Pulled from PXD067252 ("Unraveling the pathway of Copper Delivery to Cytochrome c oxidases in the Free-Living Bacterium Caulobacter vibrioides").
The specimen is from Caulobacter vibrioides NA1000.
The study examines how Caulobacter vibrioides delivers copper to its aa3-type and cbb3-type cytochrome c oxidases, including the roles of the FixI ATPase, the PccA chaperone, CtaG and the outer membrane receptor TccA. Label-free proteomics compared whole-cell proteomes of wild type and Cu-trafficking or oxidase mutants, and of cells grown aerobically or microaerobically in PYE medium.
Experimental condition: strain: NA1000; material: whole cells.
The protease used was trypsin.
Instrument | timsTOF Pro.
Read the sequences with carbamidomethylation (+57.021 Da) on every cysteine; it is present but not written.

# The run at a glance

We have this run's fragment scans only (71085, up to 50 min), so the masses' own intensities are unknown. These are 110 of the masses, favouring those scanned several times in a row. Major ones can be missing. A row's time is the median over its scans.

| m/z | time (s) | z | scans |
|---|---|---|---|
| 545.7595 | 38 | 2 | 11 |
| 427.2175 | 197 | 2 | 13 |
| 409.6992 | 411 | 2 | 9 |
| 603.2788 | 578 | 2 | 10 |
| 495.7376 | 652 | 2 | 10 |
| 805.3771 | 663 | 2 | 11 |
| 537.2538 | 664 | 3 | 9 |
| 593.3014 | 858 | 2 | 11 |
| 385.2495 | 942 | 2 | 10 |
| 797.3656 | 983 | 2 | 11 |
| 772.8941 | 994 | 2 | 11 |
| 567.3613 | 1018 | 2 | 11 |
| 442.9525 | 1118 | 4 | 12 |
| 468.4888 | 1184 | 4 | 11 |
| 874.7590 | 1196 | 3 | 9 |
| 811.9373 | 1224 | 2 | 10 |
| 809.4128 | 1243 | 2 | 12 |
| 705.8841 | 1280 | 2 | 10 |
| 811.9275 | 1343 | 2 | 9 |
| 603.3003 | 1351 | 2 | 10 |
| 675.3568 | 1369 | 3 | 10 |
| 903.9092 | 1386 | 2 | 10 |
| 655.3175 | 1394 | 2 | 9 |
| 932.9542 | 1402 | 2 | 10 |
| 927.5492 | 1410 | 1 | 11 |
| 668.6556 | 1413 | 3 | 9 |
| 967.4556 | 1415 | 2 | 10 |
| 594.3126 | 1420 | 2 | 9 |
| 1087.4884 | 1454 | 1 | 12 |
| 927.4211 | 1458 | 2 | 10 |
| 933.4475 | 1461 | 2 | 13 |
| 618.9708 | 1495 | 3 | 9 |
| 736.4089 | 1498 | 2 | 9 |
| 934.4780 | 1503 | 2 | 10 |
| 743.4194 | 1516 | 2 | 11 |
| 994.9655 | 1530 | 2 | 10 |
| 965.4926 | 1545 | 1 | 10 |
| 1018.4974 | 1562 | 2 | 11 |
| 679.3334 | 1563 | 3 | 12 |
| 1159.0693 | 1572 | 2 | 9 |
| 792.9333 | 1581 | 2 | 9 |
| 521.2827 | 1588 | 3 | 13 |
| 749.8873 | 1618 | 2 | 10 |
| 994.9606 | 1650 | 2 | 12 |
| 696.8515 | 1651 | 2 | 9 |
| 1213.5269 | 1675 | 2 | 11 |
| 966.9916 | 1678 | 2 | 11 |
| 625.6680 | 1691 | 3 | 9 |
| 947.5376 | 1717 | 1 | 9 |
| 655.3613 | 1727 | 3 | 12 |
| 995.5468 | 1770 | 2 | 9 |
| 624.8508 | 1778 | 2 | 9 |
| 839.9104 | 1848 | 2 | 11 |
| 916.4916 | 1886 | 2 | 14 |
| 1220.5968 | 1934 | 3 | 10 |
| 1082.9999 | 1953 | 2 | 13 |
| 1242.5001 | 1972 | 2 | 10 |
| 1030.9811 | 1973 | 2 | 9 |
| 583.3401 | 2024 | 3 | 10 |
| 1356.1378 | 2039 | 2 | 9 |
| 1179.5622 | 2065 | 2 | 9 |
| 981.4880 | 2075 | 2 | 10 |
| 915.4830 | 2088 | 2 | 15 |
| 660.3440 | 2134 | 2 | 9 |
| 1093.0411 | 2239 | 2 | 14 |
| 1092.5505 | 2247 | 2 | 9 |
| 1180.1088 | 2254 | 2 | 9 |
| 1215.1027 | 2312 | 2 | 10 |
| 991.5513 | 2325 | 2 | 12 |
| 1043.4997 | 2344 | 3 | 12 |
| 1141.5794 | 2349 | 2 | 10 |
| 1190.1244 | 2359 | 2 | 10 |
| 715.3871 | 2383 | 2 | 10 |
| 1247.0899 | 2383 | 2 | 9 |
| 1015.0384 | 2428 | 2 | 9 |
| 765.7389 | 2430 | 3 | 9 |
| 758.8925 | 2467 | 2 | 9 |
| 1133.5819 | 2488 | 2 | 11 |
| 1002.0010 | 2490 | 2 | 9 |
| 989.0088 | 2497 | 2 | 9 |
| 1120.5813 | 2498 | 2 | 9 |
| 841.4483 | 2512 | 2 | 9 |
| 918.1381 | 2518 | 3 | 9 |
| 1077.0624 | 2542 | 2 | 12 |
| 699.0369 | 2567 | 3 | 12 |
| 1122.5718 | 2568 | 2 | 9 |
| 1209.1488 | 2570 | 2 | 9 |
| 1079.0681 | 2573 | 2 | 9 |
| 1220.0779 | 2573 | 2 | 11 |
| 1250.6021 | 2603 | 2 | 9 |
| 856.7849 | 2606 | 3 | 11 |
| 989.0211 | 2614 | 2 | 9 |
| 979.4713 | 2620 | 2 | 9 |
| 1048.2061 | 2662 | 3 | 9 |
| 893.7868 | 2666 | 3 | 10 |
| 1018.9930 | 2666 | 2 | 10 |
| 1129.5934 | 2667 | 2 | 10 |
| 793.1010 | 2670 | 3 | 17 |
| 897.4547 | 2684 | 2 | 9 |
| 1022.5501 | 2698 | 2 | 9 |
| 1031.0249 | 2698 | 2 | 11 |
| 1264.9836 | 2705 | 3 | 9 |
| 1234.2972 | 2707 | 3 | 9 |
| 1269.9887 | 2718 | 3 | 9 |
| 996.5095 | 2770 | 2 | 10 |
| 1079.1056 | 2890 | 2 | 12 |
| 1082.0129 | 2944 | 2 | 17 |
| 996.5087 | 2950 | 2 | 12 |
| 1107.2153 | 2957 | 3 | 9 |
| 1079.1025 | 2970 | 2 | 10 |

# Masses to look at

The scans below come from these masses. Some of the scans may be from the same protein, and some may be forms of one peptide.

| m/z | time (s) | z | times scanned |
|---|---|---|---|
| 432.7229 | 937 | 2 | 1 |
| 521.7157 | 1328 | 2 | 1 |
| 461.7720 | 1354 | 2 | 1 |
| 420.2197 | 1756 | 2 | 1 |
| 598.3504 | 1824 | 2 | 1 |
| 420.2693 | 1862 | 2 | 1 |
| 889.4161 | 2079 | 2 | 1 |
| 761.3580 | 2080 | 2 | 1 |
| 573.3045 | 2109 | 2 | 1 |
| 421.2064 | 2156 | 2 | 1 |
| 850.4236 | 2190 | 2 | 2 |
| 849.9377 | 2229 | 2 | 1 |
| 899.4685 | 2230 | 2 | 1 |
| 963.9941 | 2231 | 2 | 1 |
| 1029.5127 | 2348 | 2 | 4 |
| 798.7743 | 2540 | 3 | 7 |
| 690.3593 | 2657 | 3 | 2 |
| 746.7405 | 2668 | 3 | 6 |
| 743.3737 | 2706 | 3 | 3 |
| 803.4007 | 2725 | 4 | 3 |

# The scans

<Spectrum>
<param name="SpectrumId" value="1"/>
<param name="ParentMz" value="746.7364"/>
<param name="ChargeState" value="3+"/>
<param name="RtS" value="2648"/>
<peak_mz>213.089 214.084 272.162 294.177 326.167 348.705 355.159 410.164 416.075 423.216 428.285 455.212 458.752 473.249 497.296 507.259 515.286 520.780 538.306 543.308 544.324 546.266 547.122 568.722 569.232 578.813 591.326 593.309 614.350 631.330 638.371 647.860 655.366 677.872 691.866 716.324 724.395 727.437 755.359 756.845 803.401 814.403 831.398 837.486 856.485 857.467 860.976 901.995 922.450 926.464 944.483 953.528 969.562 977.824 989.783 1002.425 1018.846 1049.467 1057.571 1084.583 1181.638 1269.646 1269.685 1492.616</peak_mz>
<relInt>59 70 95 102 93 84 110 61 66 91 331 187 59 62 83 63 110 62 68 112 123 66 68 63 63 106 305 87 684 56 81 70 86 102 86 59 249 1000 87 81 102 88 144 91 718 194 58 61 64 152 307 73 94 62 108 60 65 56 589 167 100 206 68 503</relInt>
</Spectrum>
Call: GYLSVSHSILPDIEIADPALK
Probability correct: 99%
Peak annotations:
727.44 y7
856.49 y8
614.35 y6
1057.57 b10
428.29 y4
944.48 b9
591.33 y11(2+)
1269.65 b12
455.21 internal PDIE
1084.58 y10
926.46 b9-H2O
831.40 b8
543.31 y5
355.16 internal ADPA
803.40 a8
1181.64 y11
272.16 y5(2+)
969.56 y9
691.87 b13(2+)
647.86 y12(2+)

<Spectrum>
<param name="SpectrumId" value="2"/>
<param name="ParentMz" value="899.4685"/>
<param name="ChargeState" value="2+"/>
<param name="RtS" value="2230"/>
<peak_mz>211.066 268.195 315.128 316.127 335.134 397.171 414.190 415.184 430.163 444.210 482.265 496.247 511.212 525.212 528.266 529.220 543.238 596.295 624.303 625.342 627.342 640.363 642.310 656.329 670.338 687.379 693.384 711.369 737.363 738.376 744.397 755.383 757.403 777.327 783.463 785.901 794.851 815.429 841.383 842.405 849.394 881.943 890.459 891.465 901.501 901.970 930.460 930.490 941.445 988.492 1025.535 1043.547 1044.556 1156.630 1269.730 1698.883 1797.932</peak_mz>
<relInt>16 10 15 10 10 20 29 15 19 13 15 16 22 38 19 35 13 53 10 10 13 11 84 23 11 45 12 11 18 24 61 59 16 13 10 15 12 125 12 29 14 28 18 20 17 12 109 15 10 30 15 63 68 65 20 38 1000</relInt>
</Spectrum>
Call: VQADDLILDAGPESAKR
Probability correct: 99%
Peak annotations:
1797.93 precursor
815.43 y8
930.46 y9
642.31 b6
1044.56 y10 M+1
1156.63 y11
1043.55 y10
744.40 y7
755.38 b7
687.38 y6
1698.88 y16
529.22 b5
738.38 b7-NH3
511.21 b5-H2O
1269.73 y12
397.17 b4-NH3
890.46 precursor-H2O(2+)
415.18 internal ADDL
785.90 y15(2+)
1025.54 y10-H2O
315.13 internal QAD
624.30 b6-H2O

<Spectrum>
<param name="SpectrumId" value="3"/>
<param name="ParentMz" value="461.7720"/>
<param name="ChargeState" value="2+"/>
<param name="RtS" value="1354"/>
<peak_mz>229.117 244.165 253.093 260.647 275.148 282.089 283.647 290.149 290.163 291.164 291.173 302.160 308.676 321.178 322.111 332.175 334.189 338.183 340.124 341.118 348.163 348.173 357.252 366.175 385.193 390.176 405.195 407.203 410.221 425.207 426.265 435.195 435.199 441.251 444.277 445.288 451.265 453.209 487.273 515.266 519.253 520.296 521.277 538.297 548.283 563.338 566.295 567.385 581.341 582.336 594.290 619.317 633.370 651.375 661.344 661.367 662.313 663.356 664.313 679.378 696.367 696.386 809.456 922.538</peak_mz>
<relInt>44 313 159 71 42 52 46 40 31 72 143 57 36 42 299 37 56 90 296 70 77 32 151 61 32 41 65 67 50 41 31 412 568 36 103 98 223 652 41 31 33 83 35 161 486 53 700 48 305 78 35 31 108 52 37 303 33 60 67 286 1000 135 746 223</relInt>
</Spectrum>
Call: LLDHSLPK
Probability correct: 99%
Peak annotations:
696.37 y6
809.46 y7
566.30 b5
453.21 internal LDHS
548.28 b5-H2O
244.17 y2
581.34 y5
661.37 b6-H2O
340.12 internal DHS
679.38 b6
922.54 precursor
538.30 a5
253.09 internal DH
357.25 y3
291.17 y5(2+)
444.28 y4
338.18 internal HSL
366.18 internal LDH
563.34 y5-H2O
283.65 b5(2+)
229.12 internal LD
426.27 y4-H2O

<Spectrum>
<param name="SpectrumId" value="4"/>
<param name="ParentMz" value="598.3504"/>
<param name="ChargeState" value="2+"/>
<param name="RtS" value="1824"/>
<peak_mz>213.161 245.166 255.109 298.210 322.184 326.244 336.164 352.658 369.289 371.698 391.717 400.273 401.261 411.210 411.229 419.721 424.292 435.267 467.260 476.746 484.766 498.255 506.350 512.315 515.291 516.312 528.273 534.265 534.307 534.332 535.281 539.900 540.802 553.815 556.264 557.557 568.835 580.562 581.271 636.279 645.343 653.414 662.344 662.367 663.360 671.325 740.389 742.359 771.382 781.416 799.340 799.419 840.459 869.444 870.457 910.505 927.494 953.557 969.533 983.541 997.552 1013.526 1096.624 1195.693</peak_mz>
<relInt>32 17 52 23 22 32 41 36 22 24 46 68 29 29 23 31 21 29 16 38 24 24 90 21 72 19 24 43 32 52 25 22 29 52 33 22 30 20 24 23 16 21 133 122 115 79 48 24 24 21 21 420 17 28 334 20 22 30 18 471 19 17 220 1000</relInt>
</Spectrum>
Call: VLLAHFDRPK
Probability correct: 99%
Peak annotations:
1195.69 precursor
983.54 y8
799.42 y6
870.46 y7
1096.62 y9
662.37 y5
515.29 y4
400.27 y3
534.33 b5
556.26 internal HFDR
326.24 b3
213.16 b2
298.21 internal LLA
781.42 y6-H2O
645.34 y5-NH3

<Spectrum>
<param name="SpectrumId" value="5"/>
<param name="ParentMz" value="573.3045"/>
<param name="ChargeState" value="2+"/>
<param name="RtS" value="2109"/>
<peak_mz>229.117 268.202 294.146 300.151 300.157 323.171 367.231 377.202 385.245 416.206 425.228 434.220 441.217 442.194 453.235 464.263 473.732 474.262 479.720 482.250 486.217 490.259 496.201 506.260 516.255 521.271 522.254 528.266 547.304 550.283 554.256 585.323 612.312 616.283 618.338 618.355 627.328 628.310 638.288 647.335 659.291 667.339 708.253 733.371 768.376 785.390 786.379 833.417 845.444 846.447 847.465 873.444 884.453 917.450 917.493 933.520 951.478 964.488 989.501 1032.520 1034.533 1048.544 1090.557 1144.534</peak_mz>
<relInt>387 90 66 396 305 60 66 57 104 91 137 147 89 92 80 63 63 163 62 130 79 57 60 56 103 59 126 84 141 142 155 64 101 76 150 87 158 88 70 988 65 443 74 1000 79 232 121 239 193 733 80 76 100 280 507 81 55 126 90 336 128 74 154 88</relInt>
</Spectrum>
Call: LDALDALGTEK
Probability correct: 99%
Peak annotations:
733.37 y7
846.45 y8
917.49 y9
229.12 b2
1032.52 y10
300.16 b3
618.34 y6
434.22 y4
547.30 y5
528.27 b5
377.20 y3

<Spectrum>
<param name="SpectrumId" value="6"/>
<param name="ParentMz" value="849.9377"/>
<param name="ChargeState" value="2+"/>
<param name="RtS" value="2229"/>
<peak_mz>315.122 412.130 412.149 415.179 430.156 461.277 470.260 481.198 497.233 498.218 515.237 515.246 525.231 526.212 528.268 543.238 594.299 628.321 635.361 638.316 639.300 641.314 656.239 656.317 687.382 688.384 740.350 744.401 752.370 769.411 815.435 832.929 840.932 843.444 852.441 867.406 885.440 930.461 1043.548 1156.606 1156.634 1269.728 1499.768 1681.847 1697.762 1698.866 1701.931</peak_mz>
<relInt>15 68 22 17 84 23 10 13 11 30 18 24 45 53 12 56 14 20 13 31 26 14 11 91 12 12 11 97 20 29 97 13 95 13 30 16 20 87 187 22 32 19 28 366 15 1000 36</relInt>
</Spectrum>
Against scan 2, this peptide measures about 99.06 Da lighter. Recurring here: that scan's y6, y7, y8, y9, y10, y11 and y12. Shifted by that mass: that scan's b5 to 430.16 (b4 here), b6 to 543.24 (b5 here), b7 to 656.32 (b6 here).
Call: QADDLILDAGPESAKR
Probability correct: 99%
Peak annotations:
1698.87 precursor
1043.55 y10
744.40 y7
815.44 y8
840.93 precursor-H2O(2+)
656.32 b6
930.46 y9
430.16 b4
543.24 b5
526.21 b5-NH3
525.23 b5-H2O
1156.63 y11
638.32 b6-H2O
769.41 b7
1499.77 y14
639.30 b6-NH3
515.25 a5
461.28 y4
412.15 b4-H2O
1269.73 y12
415.18 internal ADDL
867.41 b8-NH3
635.36 y12(2+)
687.38 y6

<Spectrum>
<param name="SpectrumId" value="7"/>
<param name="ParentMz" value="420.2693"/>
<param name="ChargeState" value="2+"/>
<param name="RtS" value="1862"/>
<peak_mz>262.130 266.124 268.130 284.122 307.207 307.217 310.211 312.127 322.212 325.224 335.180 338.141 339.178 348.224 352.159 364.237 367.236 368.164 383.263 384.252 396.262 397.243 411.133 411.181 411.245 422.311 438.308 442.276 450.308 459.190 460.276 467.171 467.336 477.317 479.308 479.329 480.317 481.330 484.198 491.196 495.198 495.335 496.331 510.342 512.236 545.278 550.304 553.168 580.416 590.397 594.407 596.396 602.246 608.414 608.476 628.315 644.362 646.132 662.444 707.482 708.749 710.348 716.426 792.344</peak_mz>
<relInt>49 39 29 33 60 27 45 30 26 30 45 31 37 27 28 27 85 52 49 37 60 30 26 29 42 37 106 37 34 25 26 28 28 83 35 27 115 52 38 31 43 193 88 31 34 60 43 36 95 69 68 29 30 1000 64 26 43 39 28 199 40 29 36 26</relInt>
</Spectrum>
Call: KPVIGIVGG
Probability correct: 90%
Peak annotations:
608.41 b6
707.48 b7
495.34 b5
480.32 internal PVIGI
438.31 b4
580.42 a6
367.24 internal PVIG
477.32 b5-H2O
383.26 internal VIGI
310.21 internal PVI
325.22 b3
467.34 a5
307.22 b3-H2O

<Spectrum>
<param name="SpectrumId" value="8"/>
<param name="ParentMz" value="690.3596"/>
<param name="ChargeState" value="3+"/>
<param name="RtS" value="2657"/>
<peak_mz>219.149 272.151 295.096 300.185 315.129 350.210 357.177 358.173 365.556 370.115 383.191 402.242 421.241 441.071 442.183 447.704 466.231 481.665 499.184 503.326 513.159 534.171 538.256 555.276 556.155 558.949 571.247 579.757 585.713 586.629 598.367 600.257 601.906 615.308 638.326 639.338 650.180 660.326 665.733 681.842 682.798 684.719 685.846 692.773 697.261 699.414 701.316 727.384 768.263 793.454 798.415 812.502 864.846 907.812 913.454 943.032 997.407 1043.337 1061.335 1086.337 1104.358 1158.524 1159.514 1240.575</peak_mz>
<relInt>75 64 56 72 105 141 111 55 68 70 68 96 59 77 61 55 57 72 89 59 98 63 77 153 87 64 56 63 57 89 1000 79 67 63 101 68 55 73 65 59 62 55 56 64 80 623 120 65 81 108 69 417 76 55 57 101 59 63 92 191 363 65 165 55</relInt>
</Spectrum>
Call: LNEAQGLADMDVLTPVLNR
Probability correct: 90%
Peak annotations:
598.37 y5
699.41 y6
812.50 y7
350.21 y6(2+)
357.18 b3
315.13 internal NEA
402.24 y3
538.26 b5-H2O

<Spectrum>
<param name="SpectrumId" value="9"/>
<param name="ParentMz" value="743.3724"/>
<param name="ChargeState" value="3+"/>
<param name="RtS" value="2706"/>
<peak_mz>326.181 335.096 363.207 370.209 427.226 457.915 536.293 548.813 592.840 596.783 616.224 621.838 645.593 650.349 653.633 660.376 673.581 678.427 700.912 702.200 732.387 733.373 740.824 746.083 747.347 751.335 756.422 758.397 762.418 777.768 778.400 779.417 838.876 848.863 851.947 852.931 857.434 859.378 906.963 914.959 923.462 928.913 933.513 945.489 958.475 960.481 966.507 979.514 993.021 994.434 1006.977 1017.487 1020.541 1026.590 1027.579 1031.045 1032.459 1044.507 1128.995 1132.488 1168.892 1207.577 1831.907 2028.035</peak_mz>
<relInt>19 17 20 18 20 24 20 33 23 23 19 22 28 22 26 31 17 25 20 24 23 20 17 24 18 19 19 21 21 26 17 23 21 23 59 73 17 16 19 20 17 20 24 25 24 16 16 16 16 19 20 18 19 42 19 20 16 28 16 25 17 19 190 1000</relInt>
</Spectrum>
Call: AEPVEFGEWSAPLHISFGVR
Probability correct: 90%
Peak annotations:
2028.04 y18
1831.91 y16
548.81 y10(2+)
660.38 y6-H2O
1132.49 b10
778.40 y14(2+)
859.38 b8

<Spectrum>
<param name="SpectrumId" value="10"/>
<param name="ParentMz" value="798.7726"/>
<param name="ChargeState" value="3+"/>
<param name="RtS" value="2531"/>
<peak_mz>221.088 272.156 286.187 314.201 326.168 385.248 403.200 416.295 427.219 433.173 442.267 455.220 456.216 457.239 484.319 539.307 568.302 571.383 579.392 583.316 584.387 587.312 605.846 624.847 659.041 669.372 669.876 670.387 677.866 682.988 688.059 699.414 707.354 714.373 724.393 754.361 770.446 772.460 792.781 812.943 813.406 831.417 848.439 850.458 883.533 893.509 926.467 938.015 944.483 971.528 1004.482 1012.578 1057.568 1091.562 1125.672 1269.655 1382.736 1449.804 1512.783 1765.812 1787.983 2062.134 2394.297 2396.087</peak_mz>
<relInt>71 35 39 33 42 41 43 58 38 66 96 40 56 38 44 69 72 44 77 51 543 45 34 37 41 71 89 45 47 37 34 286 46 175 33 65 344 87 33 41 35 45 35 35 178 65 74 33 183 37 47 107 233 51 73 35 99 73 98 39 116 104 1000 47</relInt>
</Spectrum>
Against scan 1, this peptide measures about 156.11 Da heavier. Recurring here: scan 1's b9, b10 and b12. Shifted by that mass: that scan's y4 to 584.39 (y5 here), y5 to 699.41 (y6 here), y6 to 770.45 (y7 here), y7 to 883.53 (y8 here), y8 to 1012.58 (y9 here).
Call: GYLSVSHSILPDIEIADPALKR
Probability correct: 99%
Peak annotations:
2394.30 precursor
584.39 y5
770.45 y7
699.41 y6
1057.57 b10
944.48 b9
883.53 y8
1787.98 y16
1012.58 y9
1382.74 b13
442.27 y8(2+)
669.88 y12(2+) M+1
926.47 b9-H2O
1125.67 y10
669.37 y12(2+)
221.09 b2
416.30 y3
403.20 b4-H2O
326.17 internal LPD
812.94 b15(2+)
286.19 y2-NH3
848.44 b16(2+)
1269.66 b12
792.78 precursor-H2O(3+)
938.02 y17(2+)

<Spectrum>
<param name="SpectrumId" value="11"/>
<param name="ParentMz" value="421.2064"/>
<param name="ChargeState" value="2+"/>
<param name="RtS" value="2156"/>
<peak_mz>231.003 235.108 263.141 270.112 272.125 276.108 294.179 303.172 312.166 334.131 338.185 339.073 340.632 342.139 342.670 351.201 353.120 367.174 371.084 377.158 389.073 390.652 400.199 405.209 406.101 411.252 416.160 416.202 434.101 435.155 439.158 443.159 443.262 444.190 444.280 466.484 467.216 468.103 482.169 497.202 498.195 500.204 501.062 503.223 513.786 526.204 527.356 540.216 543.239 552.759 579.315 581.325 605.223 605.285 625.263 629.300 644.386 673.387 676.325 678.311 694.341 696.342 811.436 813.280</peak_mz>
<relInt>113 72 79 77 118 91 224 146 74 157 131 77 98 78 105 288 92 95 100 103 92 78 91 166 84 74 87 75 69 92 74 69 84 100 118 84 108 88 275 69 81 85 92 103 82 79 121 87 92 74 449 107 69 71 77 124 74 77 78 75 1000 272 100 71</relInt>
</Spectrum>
Call: FDLDGFK
Probability correct: 95%
Peak annotations:
694.34 y6
579.32 y5
351.20 y3
294.18 y2
676.33 y6-H2O
235.11 a2

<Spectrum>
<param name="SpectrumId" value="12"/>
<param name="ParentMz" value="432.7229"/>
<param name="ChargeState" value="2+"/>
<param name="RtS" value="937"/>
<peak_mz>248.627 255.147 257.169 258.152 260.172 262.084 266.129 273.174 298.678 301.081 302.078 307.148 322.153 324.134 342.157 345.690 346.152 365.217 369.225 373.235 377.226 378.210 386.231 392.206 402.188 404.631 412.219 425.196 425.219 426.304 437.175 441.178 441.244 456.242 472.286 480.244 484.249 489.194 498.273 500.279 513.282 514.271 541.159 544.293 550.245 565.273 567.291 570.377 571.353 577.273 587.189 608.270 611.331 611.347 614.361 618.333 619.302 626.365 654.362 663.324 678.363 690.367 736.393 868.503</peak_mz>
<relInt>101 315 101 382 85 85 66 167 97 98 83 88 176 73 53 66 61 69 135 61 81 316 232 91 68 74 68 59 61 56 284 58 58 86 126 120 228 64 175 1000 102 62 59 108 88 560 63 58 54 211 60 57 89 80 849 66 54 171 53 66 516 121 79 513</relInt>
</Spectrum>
Call: none found

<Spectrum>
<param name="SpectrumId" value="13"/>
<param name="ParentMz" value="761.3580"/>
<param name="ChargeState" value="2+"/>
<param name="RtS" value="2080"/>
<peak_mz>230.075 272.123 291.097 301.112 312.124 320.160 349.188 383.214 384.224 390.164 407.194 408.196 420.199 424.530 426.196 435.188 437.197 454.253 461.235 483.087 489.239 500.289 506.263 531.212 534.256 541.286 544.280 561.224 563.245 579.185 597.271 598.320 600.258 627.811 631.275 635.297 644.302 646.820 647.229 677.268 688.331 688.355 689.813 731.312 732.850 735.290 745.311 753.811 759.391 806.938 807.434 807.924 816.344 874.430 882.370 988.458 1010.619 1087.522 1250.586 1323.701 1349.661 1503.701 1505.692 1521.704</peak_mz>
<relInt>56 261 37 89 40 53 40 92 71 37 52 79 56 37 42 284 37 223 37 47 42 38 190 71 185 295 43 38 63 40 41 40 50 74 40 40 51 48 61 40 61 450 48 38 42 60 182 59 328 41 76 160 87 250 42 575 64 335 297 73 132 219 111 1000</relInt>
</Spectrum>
Call: GDVYVNDAFSAAHR
Probability correct: 99%
Peak annotations:
1521.70 precursor
988.46 y9
688.36 y6
1087.52 y10
759.39 y7
1250.59 y11
541.29 y5
435.19 b4
272.12 b3
874.43 y8
454.25 y4
506.26 a5
534.26 b5
745.31 b7-H2O
1349.66 y12
383.21 y3
301.11 internal NDA
816.34 b8-H2O
407.19 a4
732.85 y13(2+)
631.28 b6-NH3

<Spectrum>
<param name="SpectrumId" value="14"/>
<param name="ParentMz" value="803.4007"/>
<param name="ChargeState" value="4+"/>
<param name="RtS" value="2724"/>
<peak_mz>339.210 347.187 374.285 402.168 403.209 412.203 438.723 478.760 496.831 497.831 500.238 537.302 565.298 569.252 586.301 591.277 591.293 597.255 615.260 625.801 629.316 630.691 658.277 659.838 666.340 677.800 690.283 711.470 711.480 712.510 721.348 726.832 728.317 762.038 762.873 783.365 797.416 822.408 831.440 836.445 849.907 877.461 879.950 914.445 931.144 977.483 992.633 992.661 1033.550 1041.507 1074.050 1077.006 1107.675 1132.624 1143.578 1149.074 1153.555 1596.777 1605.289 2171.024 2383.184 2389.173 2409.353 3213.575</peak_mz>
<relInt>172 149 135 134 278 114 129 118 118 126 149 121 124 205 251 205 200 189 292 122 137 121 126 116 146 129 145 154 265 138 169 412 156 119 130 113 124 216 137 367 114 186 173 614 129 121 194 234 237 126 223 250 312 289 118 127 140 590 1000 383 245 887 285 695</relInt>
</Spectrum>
Call: AVRPCHTPFDGDVVFALASGAKPLGEDPMR
Probability correct: 90%
Peak annotations:
2389.17 y23
914.45 y8
726.83 b13(2+)
836.45 b24(3+)
403.21 y3
822.41 b7
591.28 b10(2+)
879.95 y17(2+)
721.35 b6
500.24 y4-H2O
1153.56 y11-NH3
629.32 y12(2+)
1149.07 b22(2+)
977.48 b18(2+)
849.91 b15(2+)

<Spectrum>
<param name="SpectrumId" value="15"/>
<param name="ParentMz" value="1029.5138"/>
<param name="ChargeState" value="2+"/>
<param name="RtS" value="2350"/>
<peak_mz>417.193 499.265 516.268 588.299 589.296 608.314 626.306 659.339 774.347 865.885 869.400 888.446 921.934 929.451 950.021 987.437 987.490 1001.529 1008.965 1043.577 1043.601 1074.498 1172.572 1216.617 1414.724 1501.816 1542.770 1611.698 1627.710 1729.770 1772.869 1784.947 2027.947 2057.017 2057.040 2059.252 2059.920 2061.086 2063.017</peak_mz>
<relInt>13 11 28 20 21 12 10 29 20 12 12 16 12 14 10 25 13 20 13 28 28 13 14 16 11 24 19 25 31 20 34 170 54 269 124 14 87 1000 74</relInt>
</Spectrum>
Call: SLSEVQADDLILDAGPESAK
Probability correct: 90%
Peak annotations:
659.34 y7
516.27 b5
588.30 y6
1542.77 y15
929.45 y18(2+)
417.19 b4
1414.72 y14

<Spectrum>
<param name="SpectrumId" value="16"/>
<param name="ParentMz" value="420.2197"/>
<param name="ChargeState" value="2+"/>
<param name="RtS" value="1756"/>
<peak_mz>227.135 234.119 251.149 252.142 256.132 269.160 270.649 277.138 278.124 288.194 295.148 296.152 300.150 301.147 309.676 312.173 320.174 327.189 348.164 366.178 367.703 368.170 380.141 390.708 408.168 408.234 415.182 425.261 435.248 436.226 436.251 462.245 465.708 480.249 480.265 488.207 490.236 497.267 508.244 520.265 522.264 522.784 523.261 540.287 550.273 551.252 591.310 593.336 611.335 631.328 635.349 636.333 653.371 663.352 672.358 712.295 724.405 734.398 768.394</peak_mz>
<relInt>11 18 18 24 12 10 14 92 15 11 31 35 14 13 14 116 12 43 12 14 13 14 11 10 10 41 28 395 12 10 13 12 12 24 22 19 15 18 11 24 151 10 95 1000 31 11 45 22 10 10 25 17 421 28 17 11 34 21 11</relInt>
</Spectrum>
Call: DLADHLR
Probability correct: 50%
Competing matches: ELGDLHR 20%
More than one sequence is compatible with the scan.
Peak annotations, assuming the first:
540.29 y4
425.26 y3
523.26 y4-NH3
408.23 y3-NH3
724.41 y6
415.18 b4
251.15 internal HL
270.65 y4(2+)
366.18 internal DHL
300.15 b3
611.34 y5

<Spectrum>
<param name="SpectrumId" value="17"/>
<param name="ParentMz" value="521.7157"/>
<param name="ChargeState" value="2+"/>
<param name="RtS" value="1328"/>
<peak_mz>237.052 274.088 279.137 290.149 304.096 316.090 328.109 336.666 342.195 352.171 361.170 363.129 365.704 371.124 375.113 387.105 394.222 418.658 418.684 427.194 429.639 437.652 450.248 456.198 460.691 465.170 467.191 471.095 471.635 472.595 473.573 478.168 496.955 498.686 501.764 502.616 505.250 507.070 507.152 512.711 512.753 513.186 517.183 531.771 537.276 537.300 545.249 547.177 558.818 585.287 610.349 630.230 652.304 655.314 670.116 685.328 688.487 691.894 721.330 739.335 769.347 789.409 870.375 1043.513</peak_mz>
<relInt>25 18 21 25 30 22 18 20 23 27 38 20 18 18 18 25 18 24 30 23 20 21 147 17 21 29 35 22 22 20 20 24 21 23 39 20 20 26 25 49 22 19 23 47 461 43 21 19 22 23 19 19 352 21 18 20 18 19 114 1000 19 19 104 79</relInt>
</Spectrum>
Call: DGMSDSGFAR
Probability correct: 99%
Peak annotations:
739.34 y7
537.28 y5
652.30 y6
450.25 y4
721.33 y7-H2O
870.38 y8
512.71 precursor-H2O(2+)
361.17 y7-H2O(2+)
304.10 b3

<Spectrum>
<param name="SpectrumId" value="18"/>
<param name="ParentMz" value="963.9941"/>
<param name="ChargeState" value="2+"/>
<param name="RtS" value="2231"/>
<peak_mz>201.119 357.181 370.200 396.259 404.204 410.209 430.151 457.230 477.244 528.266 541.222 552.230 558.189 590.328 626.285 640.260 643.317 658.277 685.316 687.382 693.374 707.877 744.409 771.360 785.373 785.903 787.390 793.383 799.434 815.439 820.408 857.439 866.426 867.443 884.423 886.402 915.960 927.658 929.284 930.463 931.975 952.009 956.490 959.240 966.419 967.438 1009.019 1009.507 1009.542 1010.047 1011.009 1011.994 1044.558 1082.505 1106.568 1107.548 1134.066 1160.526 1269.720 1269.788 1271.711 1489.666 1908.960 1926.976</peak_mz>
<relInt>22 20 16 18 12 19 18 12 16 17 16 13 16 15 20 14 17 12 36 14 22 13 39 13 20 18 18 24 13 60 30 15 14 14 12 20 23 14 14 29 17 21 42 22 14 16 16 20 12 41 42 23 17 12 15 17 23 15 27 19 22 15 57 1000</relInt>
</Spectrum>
Against scan 2, the neutral mass is about 129.05 Da heavier. The peaks in common include that scan's y6, y7, y8, y9, y12 and y15(2+). Shifted by that mass: that scan's b5 to 658.28 (b6 here), b6 to 771.36 (b7 here), b7 to 884.42 (b8 here).
Call: EVQADDLILDAGPESAKR
Probability correct: 90%
Peak annotations:
1926.98 precursor
815.44 y8
744.41 y7
930.46 y9
1269.72 y12
357.18 b3
410.21 b4-H2O
785.90 y15(2+)
590.33 y5
866.43 b8-H2O
640.26 b6-H2O
687.38 y6
771.36 b7
658.28 b6
457.23 y9-NH3(2+)
884.42 b8

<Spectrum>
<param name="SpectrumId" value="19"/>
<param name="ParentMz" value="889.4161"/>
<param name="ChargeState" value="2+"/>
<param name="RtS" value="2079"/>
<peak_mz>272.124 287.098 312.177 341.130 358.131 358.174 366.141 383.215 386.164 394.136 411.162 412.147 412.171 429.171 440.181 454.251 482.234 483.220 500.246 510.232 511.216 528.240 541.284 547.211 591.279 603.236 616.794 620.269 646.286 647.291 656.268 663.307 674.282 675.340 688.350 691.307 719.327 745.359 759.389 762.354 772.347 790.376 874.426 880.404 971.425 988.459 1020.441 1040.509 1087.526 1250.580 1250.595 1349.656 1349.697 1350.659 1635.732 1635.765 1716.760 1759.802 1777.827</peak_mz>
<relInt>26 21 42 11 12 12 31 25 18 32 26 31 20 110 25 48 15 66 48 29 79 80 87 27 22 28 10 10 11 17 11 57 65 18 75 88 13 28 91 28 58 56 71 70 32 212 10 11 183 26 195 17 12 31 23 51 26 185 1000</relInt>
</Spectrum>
Relative to scan 13, this peptide measures about 256.12 Da heavier. The peaks in common include scan 13's y5, y6, y7, y8, y9, y10, y11 and y12. Moved by the same mass: that scan's b3 to 528.24 (b6 here), b4 to 691.31 (b7 here), b5 to 790.38 (b8 here).
Call: AANGDVYVNDAFSAAHR
Probability correct: 99%
Peak annotations:
1777.83 precursor
988.46 y9
1250.60 y11
1087.53 y10
429.17 b5
759.39 y7
691.31 b7
541.28 y5
528.24 b6
511.22 b6-NH3
688.35 y6
874.43 y8
880.40 precursor-H2O(2+)
674.28 b7-NH3
663.31 a7
790.38 b8
1635.77 y15
500.25 a6
454.25 y4
312.18 y2
971.43 y9-NH3
412.15 b5-NH3
510.23 b6-H2O
411.16 b5-H2O
272.12 internal GDV
383.22 y3
287.10 internal NGD
386.16 internal NGDV
675.34 y12(2+)
1349.66 y12
616.79 y11-H2O(2+)

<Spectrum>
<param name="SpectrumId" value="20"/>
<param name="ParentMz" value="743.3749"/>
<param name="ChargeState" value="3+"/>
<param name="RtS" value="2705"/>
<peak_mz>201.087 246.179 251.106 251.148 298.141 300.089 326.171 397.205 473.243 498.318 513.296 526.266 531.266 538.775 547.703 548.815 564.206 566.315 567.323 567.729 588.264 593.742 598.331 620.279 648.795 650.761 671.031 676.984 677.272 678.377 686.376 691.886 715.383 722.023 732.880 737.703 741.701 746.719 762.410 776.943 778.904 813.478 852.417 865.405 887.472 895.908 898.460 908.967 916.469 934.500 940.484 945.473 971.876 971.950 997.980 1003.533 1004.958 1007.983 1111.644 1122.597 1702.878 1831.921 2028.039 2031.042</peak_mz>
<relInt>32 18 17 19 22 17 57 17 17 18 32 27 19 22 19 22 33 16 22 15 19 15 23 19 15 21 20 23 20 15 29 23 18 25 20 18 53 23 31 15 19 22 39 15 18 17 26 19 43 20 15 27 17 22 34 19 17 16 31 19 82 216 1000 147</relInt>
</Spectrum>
Same precursor as scan 9 and at about the same time. The peaks in common include that scan's y10(2+), y16 and y18.
Call: AEPVEFGEWSAPLHISFGVR
Probability correct: 90%
Peak annotations:
2028.04 y18
1831.92 y16
1702.88 y15
326.17 internal EPV
916.47 y16(2+)
513.30 y9(2+)
201.09 b2
298.14 b3
548.82 y10(2+)
737.70 precursor-NH3(3+)
397.21 b4
473.24 internal PVEF

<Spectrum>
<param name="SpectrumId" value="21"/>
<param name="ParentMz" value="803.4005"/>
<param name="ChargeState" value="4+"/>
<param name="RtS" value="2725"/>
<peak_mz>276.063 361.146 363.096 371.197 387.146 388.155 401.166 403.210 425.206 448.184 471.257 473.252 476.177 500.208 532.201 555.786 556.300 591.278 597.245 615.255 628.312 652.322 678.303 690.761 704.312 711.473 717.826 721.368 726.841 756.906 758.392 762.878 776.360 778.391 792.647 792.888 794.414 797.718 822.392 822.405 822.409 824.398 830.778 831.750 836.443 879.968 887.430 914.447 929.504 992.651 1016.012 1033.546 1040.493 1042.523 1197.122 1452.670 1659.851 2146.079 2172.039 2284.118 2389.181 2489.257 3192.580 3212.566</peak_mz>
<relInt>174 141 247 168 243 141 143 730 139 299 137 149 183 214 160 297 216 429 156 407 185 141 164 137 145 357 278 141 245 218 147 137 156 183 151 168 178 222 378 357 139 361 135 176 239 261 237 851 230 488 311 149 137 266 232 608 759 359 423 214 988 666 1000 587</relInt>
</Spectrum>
The same precursor as scan 14 and at about the same time. Shared peaks include scan 14's b7, b10(2+), b13(2+), b24(3+), y3, y8, y17(2+) and y23.
Call: AVRPCHTPFDGDVVFALASGAKPLGEDPMR
Probability correct: 90%
Peak annotations:
2389.18 y23
914.45 y8
1659.85 y16
403.21 y3
2489.26 b24-H2O
1452.67 b13
591.28 b10(2+)
822.41 b7
717.83 b13-H2O(2+)
1042.52 y9
879.97 y17(2+)
726.84 b13(2+)
836.44 b24(3+)
929.50 y18(2+)
756.91 y15(2+)
628.31 b17(3+)
794.41 a7
532.20 internal PFDGD
776.36 b14(2+)
704.31 y6
721.37 b6
1040.49 b20-H2O(2+)

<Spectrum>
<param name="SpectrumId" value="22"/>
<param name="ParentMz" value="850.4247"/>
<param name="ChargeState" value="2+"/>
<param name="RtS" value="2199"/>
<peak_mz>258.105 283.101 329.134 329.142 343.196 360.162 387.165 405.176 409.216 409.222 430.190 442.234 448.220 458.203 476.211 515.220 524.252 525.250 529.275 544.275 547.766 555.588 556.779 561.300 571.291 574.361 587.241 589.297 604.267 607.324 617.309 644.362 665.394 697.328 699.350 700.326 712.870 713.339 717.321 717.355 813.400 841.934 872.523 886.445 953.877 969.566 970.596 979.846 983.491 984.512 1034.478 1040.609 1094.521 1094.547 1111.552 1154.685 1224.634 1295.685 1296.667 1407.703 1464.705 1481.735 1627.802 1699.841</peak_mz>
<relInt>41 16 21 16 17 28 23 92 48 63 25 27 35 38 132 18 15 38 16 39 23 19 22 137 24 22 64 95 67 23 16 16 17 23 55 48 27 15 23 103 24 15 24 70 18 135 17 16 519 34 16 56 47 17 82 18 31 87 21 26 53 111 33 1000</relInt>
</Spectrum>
Call: AFDAALPPGLDDAEAAR
Probability correct: 55%
Peak annotations:
1699.84 precursor
476.21 b5
1481.74 y15
589.30 b6
405.18 b4
1295.69 y13
1111.55 y11
1464.71 y15-NH3
1094.52 y11-NH3
458.20 b5-H2O
448.22 a5
1224.63 y12
571.29 b6-H2O
387.17 b4-H2O
547.77 y11-NH3(2+)

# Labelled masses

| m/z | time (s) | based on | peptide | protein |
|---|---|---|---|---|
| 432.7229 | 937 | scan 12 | unlabelled | - |
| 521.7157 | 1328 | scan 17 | DGMSDSGFAR | Inosine-uridine nucleoside N-ribohydrolase (A0A0H3C7Y5) |
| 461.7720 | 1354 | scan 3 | LLDHSLPK | Uncharacterized protein (A0A0H3CC33) |
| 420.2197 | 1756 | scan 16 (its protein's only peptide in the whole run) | DLADHLR (only a guess) | Asparagine synthetase C-terminal domain protein (A0A0H3CA04), if the peptide is right (rests on one peptide) |
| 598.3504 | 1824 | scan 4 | VLLAHFDRPK | pgk |
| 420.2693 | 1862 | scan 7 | KPVIGIVGG | pgk |
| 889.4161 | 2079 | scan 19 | AANGDVYVNDAFSAAHR | pgk |
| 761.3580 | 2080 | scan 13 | GDVYVNDAFSAAHR | pgk |
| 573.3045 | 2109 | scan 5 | LDALDALGTEK | Inosine-uridine nucleoside N-ribohydrolase (A0A0H3C7Y5) |
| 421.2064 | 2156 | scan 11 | FDLDGFK | dgcA |
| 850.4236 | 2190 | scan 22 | AFDAALPPGLDDAEAAR (uncertain) | Uncharacterized protein (A0A0H3CC33), if the peptide is right |
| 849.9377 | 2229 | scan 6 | QADDLILDAGPESAKR | pgk |
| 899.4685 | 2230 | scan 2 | VQADDLILDAGPESAKR | pgk |
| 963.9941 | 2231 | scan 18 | EVQADDLILDAGPESAKR | pgk |
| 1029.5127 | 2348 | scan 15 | SLSEVQADDLILDAGPESAK | pgk |
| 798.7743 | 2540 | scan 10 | GYLSVSHSILPDIEIADPALKR | Inosine-uridine nucleoside N-ribohydrolase (A0A0H3C7Y5) |
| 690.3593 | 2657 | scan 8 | LNEAQGLADMDVLTPVLNR | dgcA |
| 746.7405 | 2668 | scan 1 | GYLSVSHSILPDIEIADPALK | Inosine-uridine nucleoside N-ribohydrolase (A0A0H3C7Y5) |
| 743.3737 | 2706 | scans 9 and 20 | AEPVEFGEWSAPLHISFGVR | dgcA |
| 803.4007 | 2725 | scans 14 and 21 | AVRPCHTPFDGDVVFALASGAKPLGEDPMR | L-aminopeptidase/D-esterase dmpA (A0A0H3C8M9) |

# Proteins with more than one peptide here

- Scans 1, 5, 10 and 17: 4 peptides of Inosine-uridine nucleoside N-ribohydrolase (CCNA_02005, A0A0H3C7Y5). These scans cover residues 84-93, 203-213 and 273-294 of its 319 residues.
- Scans 2, 4, 6, 7, 13, 15, 18 and 19: 8 peptides of Phosphoglycerate kinase (pgk, B8H4J9). These scans cover residues 55-64, 135-151, 187-195 and 282-302 of its 396 residues.
- Scans 8, 9, 11 and 20: 3 peptides of diguanylate cyclase (dgcA, A0A0H3CCZ8). These scans cover residues 76-94, 120-126 and 191-210 of its 237 residues.